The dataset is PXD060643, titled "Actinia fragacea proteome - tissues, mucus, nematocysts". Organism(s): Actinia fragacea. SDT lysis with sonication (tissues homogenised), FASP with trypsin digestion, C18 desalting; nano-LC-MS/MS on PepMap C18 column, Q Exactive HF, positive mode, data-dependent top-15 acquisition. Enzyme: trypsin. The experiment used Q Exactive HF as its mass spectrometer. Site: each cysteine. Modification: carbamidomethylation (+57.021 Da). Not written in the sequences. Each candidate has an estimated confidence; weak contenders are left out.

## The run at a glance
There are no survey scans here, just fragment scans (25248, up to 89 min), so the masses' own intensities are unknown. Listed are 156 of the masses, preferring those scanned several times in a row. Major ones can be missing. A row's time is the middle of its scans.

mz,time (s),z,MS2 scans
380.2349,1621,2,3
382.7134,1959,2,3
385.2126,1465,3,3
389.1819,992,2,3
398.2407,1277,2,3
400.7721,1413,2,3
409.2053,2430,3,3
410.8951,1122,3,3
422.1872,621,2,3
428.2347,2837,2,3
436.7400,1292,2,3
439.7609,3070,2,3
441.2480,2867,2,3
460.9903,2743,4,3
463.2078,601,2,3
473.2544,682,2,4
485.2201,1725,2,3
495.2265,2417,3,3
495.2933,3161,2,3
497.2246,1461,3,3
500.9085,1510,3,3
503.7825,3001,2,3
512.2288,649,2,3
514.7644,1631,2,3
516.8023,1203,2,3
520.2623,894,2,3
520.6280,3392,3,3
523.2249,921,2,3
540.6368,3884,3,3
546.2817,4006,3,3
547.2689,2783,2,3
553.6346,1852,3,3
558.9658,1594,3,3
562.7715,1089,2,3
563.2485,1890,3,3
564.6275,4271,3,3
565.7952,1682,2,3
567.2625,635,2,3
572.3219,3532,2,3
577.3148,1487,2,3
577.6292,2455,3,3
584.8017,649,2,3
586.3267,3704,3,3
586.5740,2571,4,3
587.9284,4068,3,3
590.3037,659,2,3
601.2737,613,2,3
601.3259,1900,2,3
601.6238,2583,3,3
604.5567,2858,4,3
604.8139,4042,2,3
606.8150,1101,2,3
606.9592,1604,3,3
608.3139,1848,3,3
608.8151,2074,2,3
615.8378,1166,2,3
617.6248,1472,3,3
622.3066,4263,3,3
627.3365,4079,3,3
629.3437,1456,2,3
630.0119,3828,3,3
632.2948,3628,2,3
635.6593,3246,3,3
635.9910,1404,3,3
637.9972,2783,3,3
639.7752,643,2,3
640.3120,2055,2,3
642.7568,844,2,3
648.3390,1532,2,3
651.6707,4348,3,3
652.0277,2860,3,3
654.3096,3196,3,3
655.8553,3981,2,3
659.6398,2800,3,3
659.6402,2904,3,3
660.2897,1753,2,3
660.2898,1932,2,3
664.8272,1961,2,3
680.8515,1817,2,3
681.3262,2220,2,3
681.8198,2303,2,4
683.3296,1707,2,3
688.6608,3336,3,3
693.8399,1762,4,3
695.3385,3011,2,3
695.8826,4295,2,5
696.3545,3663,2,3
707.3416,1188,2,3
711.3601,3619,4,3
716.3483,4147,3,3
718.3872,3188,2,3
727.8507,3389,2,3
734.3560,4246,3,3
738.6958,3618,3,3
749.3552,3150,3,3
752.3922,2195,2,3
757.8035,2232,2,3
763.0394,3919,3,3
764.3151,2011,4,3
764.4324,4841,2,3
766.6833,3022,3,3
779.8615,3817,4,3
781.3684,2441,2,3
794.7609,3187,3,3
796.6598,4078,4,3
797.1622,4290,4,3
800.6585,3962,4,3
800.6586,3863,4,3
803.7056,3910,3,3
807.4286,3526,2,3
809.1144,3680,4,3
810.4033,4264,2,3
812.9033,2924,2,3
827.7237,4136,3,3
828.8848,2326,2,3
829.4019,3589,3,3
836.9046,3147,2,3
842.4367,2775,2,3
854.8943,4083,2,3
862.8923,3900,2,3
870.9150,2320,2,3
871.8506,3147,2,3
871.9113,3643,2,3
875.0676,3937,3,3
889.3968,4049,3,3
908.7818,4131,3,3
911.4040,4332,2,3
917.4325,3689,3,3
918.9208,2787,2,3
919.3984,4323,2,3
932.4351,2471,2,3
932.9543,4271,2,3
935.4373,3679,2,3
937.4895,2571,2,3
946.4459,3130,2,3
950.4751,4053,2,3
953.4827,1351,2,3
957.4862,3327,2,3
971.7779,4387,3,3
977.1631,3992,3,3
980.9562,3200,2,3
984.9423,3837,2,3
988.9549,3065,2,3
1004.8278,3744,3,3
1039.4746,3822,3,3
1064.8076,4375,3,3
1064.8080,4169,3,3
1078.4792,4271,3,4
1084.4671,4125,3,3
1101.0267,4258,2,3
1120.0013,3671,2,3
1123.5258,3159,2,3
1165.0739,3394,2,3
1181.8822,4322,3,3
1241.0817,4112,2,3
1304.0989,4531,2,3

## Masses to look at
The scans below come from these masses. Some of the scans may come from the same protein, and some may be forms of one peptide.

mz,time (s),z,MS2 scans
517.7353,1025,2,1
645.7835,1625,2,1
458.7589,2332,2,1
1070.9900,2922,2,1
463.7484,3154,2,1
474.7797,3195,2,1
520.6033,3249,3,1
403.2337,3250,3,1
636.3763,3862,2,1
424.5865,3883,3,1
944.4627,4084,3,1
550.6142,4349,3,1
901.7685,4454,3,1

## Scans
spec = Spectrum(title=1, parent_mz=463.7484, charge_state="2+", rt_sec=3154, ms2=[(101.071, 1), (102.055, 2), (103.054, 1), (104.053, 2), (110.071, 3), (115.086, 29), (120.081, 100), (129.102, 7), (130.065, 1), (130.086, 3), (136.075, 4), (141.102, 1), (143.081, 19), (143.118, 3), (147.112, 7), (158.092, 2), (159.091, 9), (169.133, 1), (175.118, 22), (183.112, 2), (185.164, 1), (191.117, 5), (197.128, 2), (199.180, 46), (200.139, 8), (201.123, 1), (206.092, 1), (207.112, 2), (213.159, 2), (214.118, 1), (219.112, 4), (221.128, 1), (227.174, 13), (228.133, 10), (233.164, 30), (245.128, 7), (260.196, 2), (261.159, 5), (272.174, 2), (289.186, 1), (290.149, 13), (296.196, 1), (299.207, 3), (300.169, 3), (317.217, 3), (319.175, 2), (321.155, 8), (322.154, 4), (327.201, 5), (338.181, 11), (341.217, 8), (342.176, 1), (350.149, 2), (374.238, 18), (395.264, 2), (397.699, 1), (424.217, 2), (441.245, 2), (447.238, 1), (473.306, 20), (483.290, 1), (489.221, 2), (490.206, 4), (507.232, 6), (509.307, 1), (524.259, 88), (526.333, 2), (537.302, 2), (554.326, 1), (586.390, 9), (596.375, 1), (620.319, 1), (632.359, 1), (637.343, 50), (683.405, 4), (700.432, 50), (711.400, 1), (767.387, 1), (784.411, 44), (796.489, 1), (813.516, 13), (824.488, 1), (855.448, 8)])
Identified fragments: 115.086 a2 | 120.081 imm. F | 136.075 imm. Y | 143.081 b2 | 158.092 y1-NH3 | 159.091 imm. W | 175.118 y1 | 191.117 int. AF-CO | 219.112 int. AF | 233.164 int. FI-CO | 261.159 int. FI | 272.174 int. IW-CO | 290.149 b3 | 300.169 int. IW | 319.175 y4++ | 321.155 y2-NH3 | 322.154 int. WY-CO | 338.181 y2 | 350.149 int. WY | 447.238 int. FIW | 507.232 y3-NH3 | 524.259 y3 | 620.319 y4-NH3 | 637.343 y4 | 767.387 y5-NH3 | 784.411 y5 | 855.448 y6
Leading candidate: AAFIWYR [very strong, 99%]
Protein: (S)-3-amino-2-methylpropionate transaminase (LOC116302375, A0A6P8IM98, Actinia tenebrosa)

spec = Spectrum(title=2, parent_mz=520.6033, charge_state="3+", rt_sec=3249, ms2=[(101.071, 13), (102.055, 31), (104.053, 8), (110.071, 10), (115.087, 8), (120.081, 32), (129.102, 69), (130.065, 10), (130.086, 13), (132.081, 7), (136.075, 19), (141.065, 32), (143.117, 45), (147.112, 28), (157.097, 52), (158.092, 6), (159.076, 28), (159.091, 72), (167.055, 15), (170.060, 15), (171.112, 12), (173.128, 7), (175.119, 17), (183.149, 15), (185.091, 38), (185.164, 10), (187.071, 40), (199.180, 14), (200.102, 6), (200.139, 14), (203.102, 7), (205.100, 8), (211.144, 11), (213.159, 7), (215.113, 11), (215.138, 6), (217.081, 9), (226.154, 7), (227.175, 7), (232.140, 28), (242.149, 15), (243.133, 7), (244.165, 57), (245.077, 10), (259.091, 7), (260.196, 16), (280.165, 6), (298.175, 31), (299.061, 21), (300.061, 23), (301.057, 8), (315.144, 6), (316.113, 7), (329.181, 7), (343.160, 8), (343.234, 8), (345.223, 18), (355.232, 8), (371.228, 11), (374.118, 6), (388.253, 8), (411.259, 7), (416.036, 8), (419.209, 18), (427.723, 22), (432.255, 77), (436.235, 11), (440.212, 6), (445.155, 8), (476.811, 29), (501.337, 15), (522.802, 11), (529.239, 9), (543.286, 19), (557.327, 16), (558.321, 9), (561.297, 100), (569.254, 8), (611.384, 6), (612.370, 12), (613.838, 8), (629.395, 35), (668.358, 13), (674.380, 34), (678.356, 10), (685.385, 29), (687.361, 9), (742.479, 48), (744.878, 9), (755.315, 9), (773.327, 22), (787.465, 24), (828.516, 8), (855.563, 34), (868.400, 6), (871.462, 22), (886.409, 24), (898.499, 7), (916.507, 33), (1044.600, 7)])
Identified fragments: no assignments
Leading candidate: no confident match

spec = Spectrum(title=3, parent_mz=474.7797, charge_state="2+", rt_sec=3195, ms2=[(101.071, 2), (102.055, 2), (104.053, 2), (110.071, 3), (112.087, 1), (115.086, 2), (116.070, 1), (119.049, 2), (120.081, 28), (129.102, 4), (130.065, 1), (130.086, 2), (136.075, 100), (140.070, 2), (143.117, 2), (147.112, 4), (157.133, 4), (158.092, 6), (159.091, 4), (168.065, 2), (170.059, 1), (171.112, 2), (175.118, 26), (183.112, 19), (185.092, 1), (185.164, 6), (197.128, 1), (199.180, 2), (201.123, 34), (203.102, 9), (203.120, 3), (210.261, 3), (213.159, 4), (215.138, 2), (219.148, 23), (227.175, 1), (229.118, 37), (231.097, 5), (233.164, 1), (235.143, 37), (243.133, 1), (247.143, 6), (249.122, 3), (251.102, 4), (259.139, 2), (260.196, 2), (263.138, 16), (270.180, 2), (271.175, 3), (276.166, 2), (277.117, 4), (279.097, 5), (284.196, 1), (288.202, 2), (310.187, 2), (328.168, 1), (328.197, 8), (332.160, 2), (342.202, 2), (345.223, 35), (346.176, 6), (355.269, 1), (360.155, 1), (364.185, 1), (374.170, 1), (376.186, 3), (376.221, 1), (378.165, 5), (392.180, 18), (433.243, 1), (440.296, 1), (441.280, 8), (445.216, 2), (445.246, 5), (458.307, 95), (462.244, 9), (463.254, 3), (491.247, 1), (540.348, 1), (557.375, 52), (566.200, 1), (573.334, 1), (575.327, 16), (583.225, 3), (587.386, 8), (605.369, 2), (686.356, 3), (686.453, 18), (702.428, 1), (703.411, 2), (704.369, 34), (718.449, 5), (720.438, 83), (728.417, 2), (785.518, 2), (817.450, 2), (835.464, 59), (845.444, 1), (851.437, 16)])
Identified fragments: 112.087 imm. R-NH3 | 136.075 imm. Y | 143.117 int. LG-CO | 158.092 y1-NH3 | 171.112 int. LG | 175.118 y1 | 185.164 int. VL-CO | 201.123 a2 | 213.159 int. VL | 229.118 b2 | 235.143 int. YV-CO | 251.102 int. DY-CO | 263.138 int. YV | 270.180 int. VLG | 271.175 y2-NH3 | 279.097 int. DY | 284.196 int. LGL | 288.202 y2 | 328.197 y3-NH3 | 345.223 y3 | 364.185 a3 | 374.170 b3-H2O | 376.221 int. YVL | 378.165 int. DYV | 392.180 b3 | 433.243 int. YVLG | 440.296 y4-H2O | 441.280 y4-NH3 | 458.307 y4 | 463.254 a4 | 491.247 b4 | 540.348 y5-NH3 | 557.375 y5 | 703.411 y6-NH3 | 720.438 y6 | 817.450 y7-H2O | 835.464 y7
Leading candidate: LDYVLGLR [very strong, 99%]
Protein: Small ribosomal subunit protein uS4 (LOC116298880, A0A6P8I5V0, Actinia tenebrosa)
Probable co-eluting peptide: VFEIWTR/2 at m/z 475.76, with 247.143 b2 | 276.166 y2 | 376.186 b3 | 462.244 y3 | 575.327 y4 | 704.369 y5 | 851.437 y6

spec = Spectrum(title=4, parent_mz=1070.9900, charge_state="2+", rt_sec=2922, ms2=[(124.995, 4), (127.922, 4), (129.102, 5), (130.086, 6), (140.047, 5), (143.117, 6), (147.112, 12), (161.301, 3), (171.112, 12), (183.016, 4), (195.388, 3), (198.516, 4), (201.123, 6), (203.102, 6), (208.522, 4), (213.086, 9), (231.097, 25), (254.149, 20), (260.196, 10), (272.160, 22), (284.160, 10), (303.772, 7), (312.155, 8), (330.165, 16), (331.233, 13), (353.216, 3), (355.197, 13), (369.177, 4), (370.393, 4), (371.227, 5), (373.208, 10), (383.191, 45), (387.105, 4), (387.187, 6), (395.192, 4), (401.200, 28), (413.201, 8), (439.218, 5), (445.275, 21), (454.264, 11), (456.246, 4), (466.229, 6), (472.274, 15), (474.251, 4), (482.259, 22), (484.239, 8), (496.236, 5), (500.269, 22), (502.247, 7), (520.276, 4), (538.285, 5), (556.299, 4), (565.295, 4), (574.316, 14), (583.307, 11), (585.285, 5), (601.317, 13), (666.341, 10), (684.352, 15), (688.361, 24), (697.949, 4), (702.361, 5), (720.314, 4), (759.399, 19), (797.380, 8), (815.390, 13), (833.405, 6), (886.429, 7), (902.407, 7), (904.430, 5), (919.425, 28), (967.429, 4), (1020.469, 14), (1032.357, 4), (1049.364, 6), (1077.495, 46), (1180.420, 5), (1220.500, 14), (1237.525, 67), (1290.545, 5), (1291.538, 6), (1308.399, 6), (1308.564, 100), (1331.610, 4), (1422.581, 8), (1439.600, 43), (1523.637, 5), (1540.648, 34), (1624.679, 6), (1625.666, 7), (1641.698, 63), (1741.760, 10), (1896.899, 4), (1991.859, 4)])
Identified fragments: 129.102 y1-H2O | 130.086 y1-NH3 | 143.117 a2 | 147.112 y1 | 171.112 b2 | 201.123 int. VT | 203.102 int. TT | 213.086 int. TE-H2O | 231.097 int. TE | 254.149 b3-H2O | 260.196 y2 | 272.160 b3 | 312.155 int. TEV-H2O | 330.165 int. TEV | 331.233 y3 | 373.208 a4 | 383.191 b4-H2O | 401.200 b4 | 445.275 y4 | 472.274 a5 | 482.259 b5-H2O | 500.269 b5 | 574.316 y5 | 583.307 b6-H2O | 601.317 b6 | 684.352 b7-H2O | 688.361 y6 | 702.361 b7 | 759.399 y7 | 815.390 b8-H2O | 833.405 b8 | 886.429 b9-H2O | 902.407 y8-NH3 | 919.425 y8 | 1020.469 y9 | 1077.495 y10 | 1220.500 y11-NH3 | 1237.525 y11 | 1290.545 y12-H2O | 1291.538 y12-NH3 | 1308.564 y12 | 1422.581 y13-NH3 | 1439.600 y13 | 1523.637 y14-NH3 | 1540.648 y14 | 1624.679 y15-NH3 | 1641.698 y15
Leading candidate: GLTEVTTMACGTCANENALK [very strong, 99%]
Protein: (S)-3-amino-2-methylpropionate transaminase (LOC116302375, A0A6P8IM98, Actinia tenebrosa)

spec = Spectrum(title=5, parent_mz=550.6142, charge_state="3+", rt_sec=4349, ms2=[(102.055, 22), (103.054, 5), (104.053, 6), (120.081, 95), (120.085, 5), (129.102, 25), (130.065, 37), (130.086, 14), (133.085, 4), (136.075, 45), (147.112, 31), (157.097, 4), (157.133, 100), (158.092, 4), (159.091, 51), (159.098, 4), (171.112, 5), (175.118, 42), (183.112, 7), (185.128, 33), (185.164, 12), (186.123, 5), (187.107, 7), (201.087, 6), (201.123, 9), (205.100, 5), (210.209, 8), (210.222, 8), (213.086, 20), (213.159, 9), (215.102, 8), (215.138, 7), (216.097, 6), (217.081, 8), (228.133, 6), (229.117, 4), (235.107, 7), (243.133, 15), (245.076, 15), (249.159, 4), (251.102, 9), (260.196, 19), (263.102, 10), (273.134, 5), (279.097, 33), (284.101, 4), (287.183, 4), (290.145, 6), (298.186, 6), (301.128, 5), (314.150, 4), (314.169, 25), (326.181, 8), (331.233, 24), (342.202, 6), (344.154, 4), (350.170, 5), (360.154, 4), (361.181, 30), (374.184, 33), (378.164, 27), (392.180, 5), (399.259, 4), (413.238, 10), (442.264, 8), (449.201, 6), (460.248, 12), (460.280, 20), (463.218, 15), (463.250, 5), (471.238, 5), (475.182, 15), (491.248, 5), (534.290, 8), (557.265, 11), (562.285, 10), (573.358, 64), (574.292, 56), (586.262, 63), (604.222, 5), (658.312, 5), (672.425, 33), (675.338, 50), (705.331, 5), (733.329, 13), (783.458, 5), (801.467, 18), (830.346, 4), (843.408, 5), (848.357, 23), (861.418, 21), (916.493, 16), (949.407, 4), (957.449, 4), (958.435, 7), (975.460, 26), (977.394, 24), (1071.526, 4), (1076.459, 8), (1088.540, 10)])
Identified fragments: 136.075 imm. Y | 157.133 a2 | 158.092 y1-NH3 | 159.091 imm. W | 175.118 y1 | 185.128 b2 | 290.145 y2 | 344.154 y3-NH3 | 361.181 y3 | 378.164 int. YDV | 392.180 int. IYD | 460.248 y4 | 463.218 b4 | 491.248 int. IYDV | 534.290 a5 | 557.265 y5-NH3 | 562.285 b5 | 574.292 y5 | 658.312 y6-NH3 | 675.338 y6 | 843.408 y7-H2O | 861.418 y7 | 957.449 y8-H2O | 958.435 y8-NH3 | 975.460 y8 | 1071.526 y9-NH3 | 1088.540 y9
Leading candidate: AIYDVINWTNVADR [very strong, 99%]
Protein: Superoxide dismutase (LOC116292528, A0A6P8HSS1, Actinia tenebrosa)

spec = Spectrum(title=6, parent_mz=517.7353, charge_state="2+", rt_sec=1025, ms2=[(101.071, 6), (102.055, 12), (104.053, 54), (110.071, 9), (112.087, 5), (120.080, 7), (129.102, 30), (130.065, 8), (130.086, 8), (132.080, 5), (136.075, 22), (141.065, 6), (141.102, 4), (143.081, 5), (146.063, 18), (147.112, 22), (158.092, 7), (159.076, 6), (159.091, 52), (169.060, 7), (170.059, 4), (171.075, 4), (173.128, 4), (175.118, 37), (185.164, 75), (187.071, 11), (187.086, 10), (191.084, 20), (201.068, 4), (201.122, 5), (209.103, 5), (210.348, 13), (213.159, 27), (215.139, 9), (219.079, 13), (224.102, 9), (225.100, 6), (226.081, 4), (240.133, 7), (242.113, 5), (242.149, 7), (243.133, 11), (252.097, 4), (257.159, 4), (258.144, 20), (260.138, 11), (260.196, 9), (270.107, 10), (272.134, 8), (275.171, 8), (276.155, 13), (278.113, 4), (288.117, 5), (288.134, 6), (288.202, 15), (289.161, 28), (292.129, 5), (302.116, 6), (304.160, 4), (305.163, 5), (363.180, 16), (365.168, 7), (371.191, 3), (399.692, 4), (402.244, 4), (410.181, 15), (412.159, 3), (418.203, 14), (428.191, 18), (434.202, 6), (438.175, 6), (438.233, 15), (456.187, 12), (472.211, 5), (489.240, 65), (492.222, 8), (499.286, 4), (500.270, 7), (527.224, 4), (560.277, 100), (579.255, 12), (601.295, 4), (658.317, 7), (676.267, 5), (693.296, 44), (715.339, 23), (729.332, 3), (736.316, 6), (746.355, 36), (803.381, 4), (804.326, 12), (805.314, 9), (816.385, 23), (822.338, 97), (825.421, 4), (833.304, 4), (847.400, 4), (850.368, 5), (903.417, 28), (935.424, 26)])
Identified fragments: 101.071 imm. Q | 104.053 imm. M | 129.102 y1-H2O | 130.086 y1-NH3 | 136.075 imm. Y | 147.112 y1 | 191.084 a2 | 201.068 b2-H2O | 219.079 b2 | 257.159 y2-H2O | 258.144 y2-NH3 | 275.171 y2 | 278.113 int. GGY | 292.129 a3 | 302.116 b3-H2O | 399.692 y7-H2O++ | 438.233 y3 | 601.295 y4 | 658.317 y5 | 715.339 y6 | 816.385 y7 | 903.417 y8
Leading candidate: MSTGGYYQK [very strong, 99%]
Protein: (S)-3-amino-2-methylpropionate transaminase (LOC116302375, A0A6P8IM98, Actinia tenebrosa)
Probable co-eluting peptide: VLENSEGMR/2 at m/z 517.75, with 175.118 y1 | 213.159 b2 | 363.180 y3 | 492.222 y4 | 579.255 y5 | 693.296 y6 | 822.338 y7 | 935.424 y8

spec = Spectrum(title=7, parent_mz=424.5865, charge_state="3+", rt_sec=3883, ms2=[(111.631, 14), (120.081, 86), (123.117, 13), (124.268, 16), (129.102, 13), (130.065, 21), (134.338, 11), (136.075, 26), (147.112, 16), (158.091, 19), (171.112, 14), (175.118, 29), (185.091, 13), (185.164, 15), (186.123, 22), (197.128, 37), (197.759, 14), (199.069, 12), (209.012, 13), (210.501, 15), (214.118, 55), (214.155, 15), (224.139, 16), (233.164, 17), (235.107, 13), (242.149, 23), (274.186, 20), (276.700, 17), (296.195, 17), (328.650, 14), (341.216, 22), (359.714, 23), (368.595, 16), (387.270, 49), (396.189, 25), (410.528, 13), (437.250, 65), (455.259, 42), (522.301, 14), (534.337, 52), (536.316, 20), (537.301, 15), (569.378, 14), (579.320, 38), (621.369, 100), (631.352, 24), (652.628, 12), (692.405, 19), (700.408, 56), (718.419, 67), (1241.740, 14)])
Identified fragments: 120.081 imm. F | 158.091 y1-NH3 | 175.118 y1 | 185.091 int. PS | 186.123 int. VN-CO | 197.128 int. VP | 214.118 int. VN | 214.155 a2 | 224.139 b2-H2O | 235.107 int. SF | 242.149 b2 | 274.186 y2 | 341.216 b3 | 359.714 y6++ | 387.270 y3 | 437.250 b4-H2O | 455.259 b4 | 534.337 y4 | 536.316 b5-H2O | 537.301 b5-NH3 | 621.369 y5 | 700.408 y6-H2O | 718.419 y6
Leading candidate: QLVNVPSFIVR [very strong, 99%]
Protein: Small ribosomal subunit protein uS4 (LOC116298880, A0A6P8I5V0, Actinia tenebrosa)

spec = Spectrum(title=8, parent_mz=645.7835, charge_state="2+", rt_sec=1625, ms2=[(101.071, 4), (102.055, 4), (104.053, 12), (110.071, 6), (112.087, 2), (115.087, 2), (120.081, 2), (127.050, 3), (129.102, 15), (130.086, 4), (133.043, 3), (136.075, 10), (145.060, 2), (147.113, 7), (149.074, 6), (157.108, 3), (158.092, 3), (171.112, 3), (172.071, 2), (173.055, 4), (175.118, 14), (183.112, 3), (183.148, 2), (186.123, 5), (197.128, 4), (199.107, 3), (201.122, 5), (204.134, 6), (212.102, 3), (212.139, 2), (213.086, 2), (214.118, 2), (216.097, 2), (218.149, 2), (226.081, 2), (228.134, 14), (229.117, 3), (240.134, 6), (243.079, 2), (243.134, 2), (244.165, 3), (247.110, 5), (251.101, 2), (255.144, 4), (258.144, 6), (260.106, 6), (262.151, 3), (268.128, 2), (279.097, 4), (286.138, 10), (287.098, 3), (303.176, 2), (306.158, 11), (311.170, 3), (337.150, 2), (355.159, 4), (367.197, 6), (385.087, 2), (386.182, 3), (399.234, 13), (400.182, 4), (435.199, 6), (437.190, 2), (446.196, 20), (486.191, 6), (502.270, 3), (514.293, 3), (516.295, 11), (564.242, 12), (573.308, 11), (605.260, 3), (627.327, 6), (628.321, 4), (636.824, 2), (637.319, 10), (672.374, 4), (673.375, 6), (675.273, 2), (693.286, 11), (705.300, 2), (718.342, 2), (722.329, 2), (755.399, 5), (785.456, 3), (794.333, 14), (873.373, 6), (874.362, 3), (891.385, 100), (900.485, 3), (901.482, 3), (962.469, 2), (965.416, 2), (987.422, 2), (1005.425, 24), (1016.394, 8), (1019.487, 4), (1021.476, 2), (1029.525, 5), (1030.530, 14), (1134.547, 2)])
Identified fragments: 102.055 imm. E | 104.053 imm. M | 112.087 imm. R-NH3 | 145.060 a2 | 157.108 y1-H2O | 158.092 y1-NH3 | 171.112 int. PT-CO | 173.055 b2 | 175.118 y1 | 199.107 int. PT | 201.122 int. DI-CO | 212.102 int. NP | 228.134 int. IN | 229.117 int. DI | 258.144 a3 | 268.128 b3-H2O | 286.138 b3 | 306.158 y2 | 400.182 b4 | 435.199 y3 | 437.190 y7-H2O++ | 446.196 y7++ | 564.242 y4 | 675.273 y5-H2O | 693.286 y5 | 794.333 y6 | 873.373 y7-H2O | 874.362 y7-NH3 | 891.385 y7 | 987.422 y8-H2O | 1005.425 y8
Leading candidate: GDINPTEEEMR [very strong, 99%]
Protein: (S)-3-amino-2-methylpropionate transaminase (LOC116302375, A0A6P8IM98, Actinia tenebrosa)
Probable co-eluting peptide: MQEDLVAAQQR/2 at m/z 644.82, with 260.106 b2 | 303.176 y2 | 502.270 y4 | 573.308 y5 | 672.374 y6 | 785.456 y7 | 900.485 y8 | 1029.525 y9

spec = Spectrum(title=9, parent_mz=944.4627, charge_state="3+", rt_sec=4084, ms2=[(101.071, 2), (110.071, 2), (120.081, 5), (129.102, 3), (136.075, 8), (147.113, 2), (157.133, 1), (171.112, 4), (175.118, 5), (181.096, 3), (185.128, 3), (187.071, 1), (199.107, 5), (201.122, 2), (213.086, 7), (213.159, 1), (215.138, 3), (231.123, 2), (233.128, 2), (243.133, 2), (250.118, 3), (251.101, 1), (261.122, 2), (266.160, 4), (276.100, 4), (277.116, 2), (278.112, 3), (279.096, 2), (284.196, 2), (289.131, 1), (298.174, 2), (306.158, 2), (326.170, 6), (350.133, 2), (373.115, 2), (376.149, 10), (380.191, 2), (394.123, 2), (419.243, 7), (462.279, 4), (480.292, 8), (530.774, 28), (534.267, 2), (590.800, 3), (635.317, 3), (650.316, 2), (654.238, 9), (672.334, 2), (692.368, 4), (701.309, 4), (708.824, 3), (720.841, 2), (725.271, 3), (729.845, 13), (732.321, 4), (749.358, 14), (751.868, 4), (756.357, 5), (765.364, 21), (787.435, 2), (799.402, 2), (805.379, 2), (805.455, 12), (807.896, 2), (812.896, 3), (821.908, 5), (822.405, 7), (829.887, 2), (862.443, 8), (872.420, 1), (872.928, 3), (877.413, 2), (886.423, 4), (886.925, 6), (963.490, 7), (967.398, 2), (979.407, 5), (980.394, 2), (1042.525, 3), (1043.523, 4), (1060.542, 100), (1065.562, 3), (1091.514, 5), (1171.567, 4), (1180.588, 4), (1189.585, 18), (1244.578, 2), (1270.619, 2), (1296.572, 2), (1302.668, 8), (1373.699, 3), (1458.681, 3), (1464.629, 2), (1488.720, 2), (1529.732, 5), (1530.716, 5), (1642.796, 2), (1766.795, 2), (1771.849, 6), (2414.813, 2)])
Identified fragments: 110.071 imm. H | 136.075 imm. Y | 157.133 int. AL-CO | 171.112 int. PT-CO | 175.118 y1 | 181.096 int. PT-H2O | 185.128 int. AL | 187.071 int. DA | 199.107 int. PT | 213.086 int. PD | 215.138 int. TL | 233.128 int. PY-CO | 243.133 int. LE | 251.101 int. YD-CO | 261.122 int. PY | 266.160 b2 | 279.096 int. YD | 289.131 y2-NH3 | 306.158 y2 | 326.170 int. LPD | 350.133 int. YDA | 376.149 int. PYD | 394.123 int. DYD | 419.243 y3 | 462.279 b4-H2O | 480.292 b4 | 530.774 y9++ | 534.267 y4 | 590.800 b10++ | 635.317 y5 | 654.238 int. PYDYD | 672.334 b11++ | 692.368 b6 | 701.309 int. PDLPYD | 720.841 b12-H2O++ | 725.271 int. PYDYDA | 729.845 b12++ | 732.321 y6-NH3 | 749.358 y6 | 756.357 b13-H2O++ | 765.364 b13++ | 787.435 b7-H2O | 805.455 b7 | 812.896 b14-H2O++ | 821.908 b14++ | 822.405 b14++ iso1 | 862.443 y7 | 877.413 b15-H2O++ | 886.423 b15++ | 886.925 b15++ iso1 | 963.490 y8 | 1042.525 y9-H2O | 1043.523 y9-NH3 | 1060.542 y9 | 1065.562 b9 | 1171.567 y10-H2O | 1180.588 b10 | 1189.585 y10 | 1302.668 y11 | 1373.699 y12 | 1458.681 b12 | 1488.720 y13 | 1529.732 b13 | 1642.796 b14 | 1771.849 b15
Leading candidate: KHTLPDLPYDYDALEPTINTDIMR [very strong, 99%]
Protein: Superoxide dismutase (LOC116292528, A0A6P8HSS1, Actinia tenebrosa)

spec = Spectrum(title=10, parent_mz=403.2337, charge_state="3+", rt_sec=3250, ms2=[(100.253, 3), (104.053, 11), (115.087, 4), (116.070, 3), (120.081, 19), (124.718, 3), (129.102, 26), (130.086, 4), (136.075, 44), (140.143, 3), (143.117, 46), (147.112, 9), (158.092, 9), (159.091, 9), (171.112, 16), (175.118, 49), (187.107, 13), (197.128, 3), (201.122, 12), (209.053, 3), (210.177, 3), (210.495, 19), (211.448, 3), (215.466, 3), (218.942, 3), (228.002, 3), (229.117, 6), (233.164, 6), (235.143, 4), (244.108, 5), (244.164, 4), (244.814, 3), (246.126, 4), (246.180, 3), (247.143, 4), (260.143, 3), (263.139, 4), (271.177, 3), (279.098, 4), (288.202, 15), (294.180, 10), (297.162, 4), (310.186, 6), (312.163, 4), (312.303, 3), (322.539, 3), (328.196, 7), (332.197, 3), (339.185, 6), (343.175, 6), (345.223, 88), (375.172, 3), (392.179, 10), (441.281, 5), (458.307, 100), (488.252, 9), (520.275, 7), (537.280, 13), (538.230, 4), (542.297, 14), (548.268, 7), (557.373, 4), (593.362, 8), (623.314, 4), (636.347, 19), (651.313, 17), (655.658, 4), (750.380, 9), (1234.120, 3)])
Relative to scan 3, the neutral mass is about 259.13 Da heavier. Recurring here: scan 3's y1, y2, y3, y4 and y5. Shifted by that mass: scan 3's b2 to 488.252 (b4 here), b3 to 651.313 (b5 here), b4 to 750.380 (b6 here).
Identified fragments: 104.053 imm. M | 136.075 imm. Y | 143.117 int. LG-CO | 158.092 y1-NH3 | 171.112 int. LG | 175.118 y1 | 201.122 int. LD-CO | 229.117 int. LD | 235.143 int. YV-CO | 260.143 b2 | 263.139 int. YV | 271.177 y2-NH3 | 279.098 int. DY | 288.202 y2 | 328.196 y3-NH3 | 345.223 y3 | 392.179 int. LDY | 441.281 y4-NH3 | 458.307 y4 | 488.252 b4 | 520.275 int. KLDY | 557.373 y5 | 651.313 b5 | 750.380 b6
Leading candidate: MKLDYVLGLR [very strong, 98%]
Protein: Small ribosomal subunit protein uS4 (LOC116298880, A0A6P8I5V0, Actinia tenebrosa)

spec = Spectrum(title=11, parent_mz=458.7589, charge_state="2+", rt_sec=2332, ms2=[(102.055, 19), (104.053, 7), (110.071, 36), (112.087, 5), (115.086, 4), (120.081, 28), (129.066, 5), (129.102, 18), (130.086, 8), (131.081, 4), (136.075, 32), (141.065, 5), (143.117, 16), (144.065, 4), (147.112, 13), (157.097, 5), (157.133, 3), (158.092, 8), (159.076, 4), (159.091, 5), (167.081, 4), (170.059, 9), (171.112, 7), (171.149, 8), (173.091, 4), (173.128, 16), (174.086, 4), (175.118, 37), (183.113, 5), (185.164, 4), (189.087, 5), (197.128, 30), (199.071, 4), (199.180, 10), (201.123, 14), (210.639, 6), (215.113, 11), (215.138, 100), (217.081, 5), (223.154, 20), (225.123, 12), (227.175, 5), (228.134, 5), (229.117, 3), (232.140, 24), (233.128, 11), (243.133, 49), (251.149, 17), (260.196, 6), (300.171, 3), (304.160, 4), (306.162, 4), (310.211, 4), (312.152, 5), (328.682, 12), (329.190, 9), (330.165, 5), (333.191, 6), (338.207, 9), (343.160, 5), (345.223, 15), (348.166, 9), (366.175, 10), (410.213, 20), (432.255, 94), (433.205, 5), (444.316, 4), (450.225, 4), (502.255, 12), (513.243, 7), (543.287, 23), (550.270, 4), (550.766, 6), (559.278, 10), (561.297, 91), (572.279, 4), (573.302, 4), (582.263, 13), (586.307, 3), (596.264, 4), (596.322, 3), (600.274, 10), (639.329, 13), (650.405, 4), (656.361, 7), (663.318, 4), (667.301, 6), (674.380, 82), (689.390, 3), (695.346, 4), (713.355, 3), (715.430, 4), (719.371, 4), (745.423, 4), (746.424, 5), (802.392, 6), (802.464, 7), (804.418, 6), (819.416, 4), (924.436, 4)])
Identified fragments: 102.055 a1 | 112.087 imm. R-NH3 | 143.117 int. IG-CO | 158.092 y1-NH3 | 171.112 int. IG | 175.118 y1 | 189.087 int. ES-CO | 199.071 int. ES-H2O | 199.180 int. LL-CO | 215.113 y2-NH3 | 215.138 a2 | 217.081 int. ES | 225.123 b2-H2O | 227.175 int. LL | 232.140 y2 | 243.133 b2 | 312.152 int. LES-H2O | 330.165 int. LES | 338.207 b3-H2O | 345.223 y3 | 432.255 y4 | 543.287 y5-H2O | 561.297 y5 | 674.380 y6
Leading candidate: ELLESIGR [very strong, 99%]
Protein: Uncharacterized protein LOC116307503 (LOC116307503, A0A6P8J264, Actinia tenebrosa)
Probable co-eluting peptide: LSDGVAILK/2 at m/z 458.28, with 147.112 y1 | 201.123 b2 | 260.196 y2 | 444.316 y4 | 656.361 b7 | 715.430 y7 | 802.464 y8

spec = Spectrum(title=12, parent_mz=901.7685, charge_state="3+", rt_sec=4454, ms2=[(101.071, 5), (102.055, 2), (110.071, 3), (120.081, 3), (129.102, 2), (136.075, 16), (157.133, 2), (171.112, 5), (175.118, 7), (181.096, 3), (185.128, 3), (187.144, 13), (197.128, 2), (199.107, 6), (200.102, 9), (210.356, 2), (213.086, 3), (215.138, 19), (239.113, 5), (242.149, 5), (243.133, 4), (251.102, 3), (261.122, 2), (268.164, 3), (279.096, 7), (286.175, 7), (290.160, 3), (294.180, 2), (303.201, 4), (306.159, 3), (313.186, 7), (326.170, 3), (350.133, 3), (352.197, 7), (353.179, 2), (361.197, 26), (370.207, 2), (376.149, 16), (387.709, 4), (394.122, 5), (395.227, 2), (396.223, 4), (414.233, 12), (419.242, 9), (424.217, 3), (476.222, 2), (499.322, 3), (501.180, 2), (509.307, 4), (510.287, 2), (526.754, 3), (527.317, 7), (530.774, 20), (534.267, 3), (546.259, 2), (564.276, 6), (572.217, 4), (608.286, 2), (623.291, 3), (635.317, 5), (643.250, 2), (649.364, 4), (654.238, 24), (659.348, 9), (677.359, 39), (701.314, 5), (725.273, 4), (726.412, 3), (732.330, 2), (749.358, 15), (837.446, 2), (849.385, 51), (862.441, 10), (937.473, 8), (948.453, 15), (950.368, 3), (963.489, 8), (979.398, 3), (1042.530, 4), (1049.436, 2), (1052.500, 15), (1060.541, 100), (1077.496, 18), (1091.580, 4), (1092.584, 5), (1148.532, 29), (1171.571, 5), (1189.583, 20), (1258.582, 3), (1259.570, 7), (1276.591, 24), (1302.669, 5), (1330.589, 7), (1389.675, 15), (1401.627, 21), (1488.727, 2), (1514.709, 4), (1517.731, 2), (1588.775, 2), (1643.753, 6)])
Compared with scan 9, this peptide measures about 128.08 Da lighter. The peaks in common include that scan's y6, y7, y8, y9, y9++, y10, y11 and y13. Shifted by that mass, divided by the ion's charge: scan 9's b6 to 564.276 (b5 here), b7 to 677.359 (b6 here), b9 to 937.473 (b8 here), b10 to 1052.500 (b9 here), b10++ to 526.754 (b9++ here).
Identified fragments: 102.055 imm. E | 110.071 imm. H | 136.075 imm. Y | 157.133 int. AL-CO | 171.112 int. PT-CO | 175.118 y1 | 181.096 int. PT-H2O | 185.128 int. AL | 187.144 int. TL-CO | 197.128 int. TL-H2O | 199.107 int. PT | 213.086 int. PD | 215.138 int. TL | 239.113 b2 | 243.133 int. LE | 251.102 int. YD-CO | 261.122 int. PY | 279.096 int. YD | 306.159 y2 | 326.170 int. LPD | 350.133 int. YDA | 352.197 b3 | 376.149 int. PYD | 387.709 b7++ | 394.122 int. DYD | 419.242 y3 | 526.754 b9++ | 530.774 y9++ | 534.267 y4 | 564.276 b5 | 608.286 b10++ | 635.317 y5 | 649.364 a6 | 654.238 int. PYDYD | 659.348 b6-H2O | 677.359 b6 | 701.314 b12++ | 725.273 int. PYDYDA | 732.330 y6-NH3 | 749.358 y6 | 862.441 y7 | 937.473 b8 | 963.489 y8 | 1042.530 y9-H2O | 1052.500 b9 | 1060.541 y9 | 1171.571 y10-H2O | 1189.583 y10 | 1302.669 y11 | 1330.589 b11 | 1401.627 b12 | 1488.727 y13 | 1514.709 b13 | 1643.753 b14
Leading candidate: HTLPDLPYDYDALEPTINTDIMR [very strong, 99%]
Protein: Superoxide dismutase (LOC116292528, A0A6P8HSS1, Actinia tenebrosa)

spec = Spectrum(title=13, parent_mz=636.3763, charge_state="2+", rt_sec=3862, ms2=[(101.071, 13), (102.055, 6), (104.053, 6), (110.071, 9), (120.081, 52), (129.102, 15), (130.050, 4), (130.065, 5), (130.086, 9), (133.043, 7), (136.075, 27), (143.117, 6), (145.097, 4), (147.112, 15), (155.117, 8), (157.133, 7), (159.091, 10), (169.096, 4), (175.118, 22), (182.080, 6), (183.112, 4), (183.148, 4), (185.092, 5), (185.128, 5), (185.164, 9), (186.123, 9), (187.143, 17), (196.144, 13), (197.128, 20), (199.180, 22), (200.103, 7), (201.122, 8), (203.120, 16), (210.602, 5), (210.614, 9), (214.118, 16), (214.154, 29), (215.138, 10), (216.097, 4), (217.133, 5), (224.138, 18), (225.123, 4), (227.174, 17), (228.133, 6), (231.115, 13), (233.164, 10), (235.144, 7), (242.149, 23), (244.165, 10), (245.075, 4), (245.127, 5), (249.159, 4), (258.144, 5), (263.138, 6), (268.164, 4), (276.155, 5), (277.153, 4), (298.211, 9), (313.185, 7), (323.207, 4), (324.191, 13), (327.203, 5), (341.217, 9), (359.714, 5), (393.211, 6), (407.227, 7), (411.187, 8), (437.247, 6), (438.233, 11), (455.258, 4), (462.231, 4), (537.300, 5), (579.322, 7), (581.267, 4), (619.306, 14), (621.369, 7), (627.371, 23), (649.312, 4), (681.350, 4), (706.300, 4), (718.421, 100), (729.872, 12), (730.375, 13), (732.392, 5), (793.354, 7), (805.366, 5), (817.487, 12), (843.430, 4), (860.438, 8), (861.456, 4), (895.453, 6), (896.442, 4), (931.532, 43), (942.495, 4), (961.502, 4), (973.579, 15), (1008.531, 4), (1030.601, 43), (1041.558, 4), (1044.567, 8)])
Same neutral mass as scan 7, in a different charge state and at about the same time. The peaks in common include that scan's b2, b3, b4, y1, y5, y6 and y6++.
Identified fragments: 101.071 a1 | 120.081 imm. F | 175.118 y1 | 185.092 int. PS | 186.123 int. VN-CO | 197.128 int. VP | 214.118 int. VN | 214.154 a2 | 224.138 b2-H2O | 225.123 b2-NH3 | 242.149 b2 | 313.185 int. VNV | 323.207 b3-H2O | 324.191 b3-NH3 | 327.203 int. LVN | 341.217 b3 | 359.714 y6++ | 437.247 b4-H2O | 438.233 b4-NH3 | 455.258 b4 | 537.300 b5-NH3 | 621.369 y5 | 627.371 precursor-H2O++ | 718.421 y6 | 817.487 y7 | 931.532 y8 | 1030.601 y9
Leading candidate: QLVNVPSFIVR [very strong, 99%]
Protein: Small ribosomal subunit protein uS4 (LOC116298880, A0A6P8I5V0, Actinia tenebrosa)

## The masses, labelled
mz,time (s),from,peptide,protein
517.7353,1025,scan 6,MSTGGYYQK,(S)-3-amino-2-methylpropionate transaminase (A0A6P8IM98)
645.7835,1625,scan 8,GDINPTEEEMR,(S)-3-amino-2-methylpropionate transaminase (A0A6P8IM98)
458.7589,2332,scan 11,ELLESIGR,Uncharacterized protein LOC116307503 (A0A6P8J264)
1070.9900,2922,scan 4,GLTEVTTMACGTCANENALK,(S)-3-amino-2-methylpropionate transaminase (A0A6P8IM98)
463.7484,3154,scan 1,AAFIWYR,(S)-3-amino-2-methylpropionate transaminase (A0A6P8IM98)
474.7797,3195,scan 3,LDYVLGLR,Small ribosomal subunit protein uS4 (A0A6P8I5V0)
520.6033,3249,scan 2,unknown,-
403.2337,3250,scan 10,MKLDYVLGLR,Small ribosomal subunit protein uS4 (A0A6P8I5V0)
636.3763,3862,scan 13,QLVNVPSFIVR,Small ribosomal subunit protein uS4 (A0A6P8I5V0)
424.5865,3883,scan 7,QLVNVPSFIVR,Small ribosomal subunit protein uS4 (A0A6P8I5V0)
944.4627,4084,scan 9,KHTLPDLPYDYDALEPTINTDIMR,Superoxide dismutase (A0A6P8HSS1)
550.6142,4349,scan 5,AIYDVINWTNVADR,Superoxide dismutase (A0A6P8HSS1)
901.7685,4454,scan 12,HTLPDLPYDYDALEPTINTDIMR,Superoxide dismutase (A0A6P8HSS1)

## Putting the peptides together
- Scans 1, 4, 6 and 8: 4 peptides of (S)-3-amino-2-methylpropionate transaminase (LOC116302375, A0A6P8IM98, Actinia tenebrosa). These scans cover residues 151-177, 182-192 and 356-364 of its 505 residues.
- Scans 3, 7, 10 and 13: 3 peptides of Small ribosomal subunit protein uS4 (LOC116298880, A0A6P8I5V0, Actinia tenebrosa). These scans cover residues 89-98 and 137-147 of its 192 residues.
- Scans 5, 9 and 12: 3 peptides of Superoxide dismutase (LOC116292528, A0A6P8HSS1, Actinia tenebrosa). These scans cover residues 27-50 and 205-218 of its 224 residues.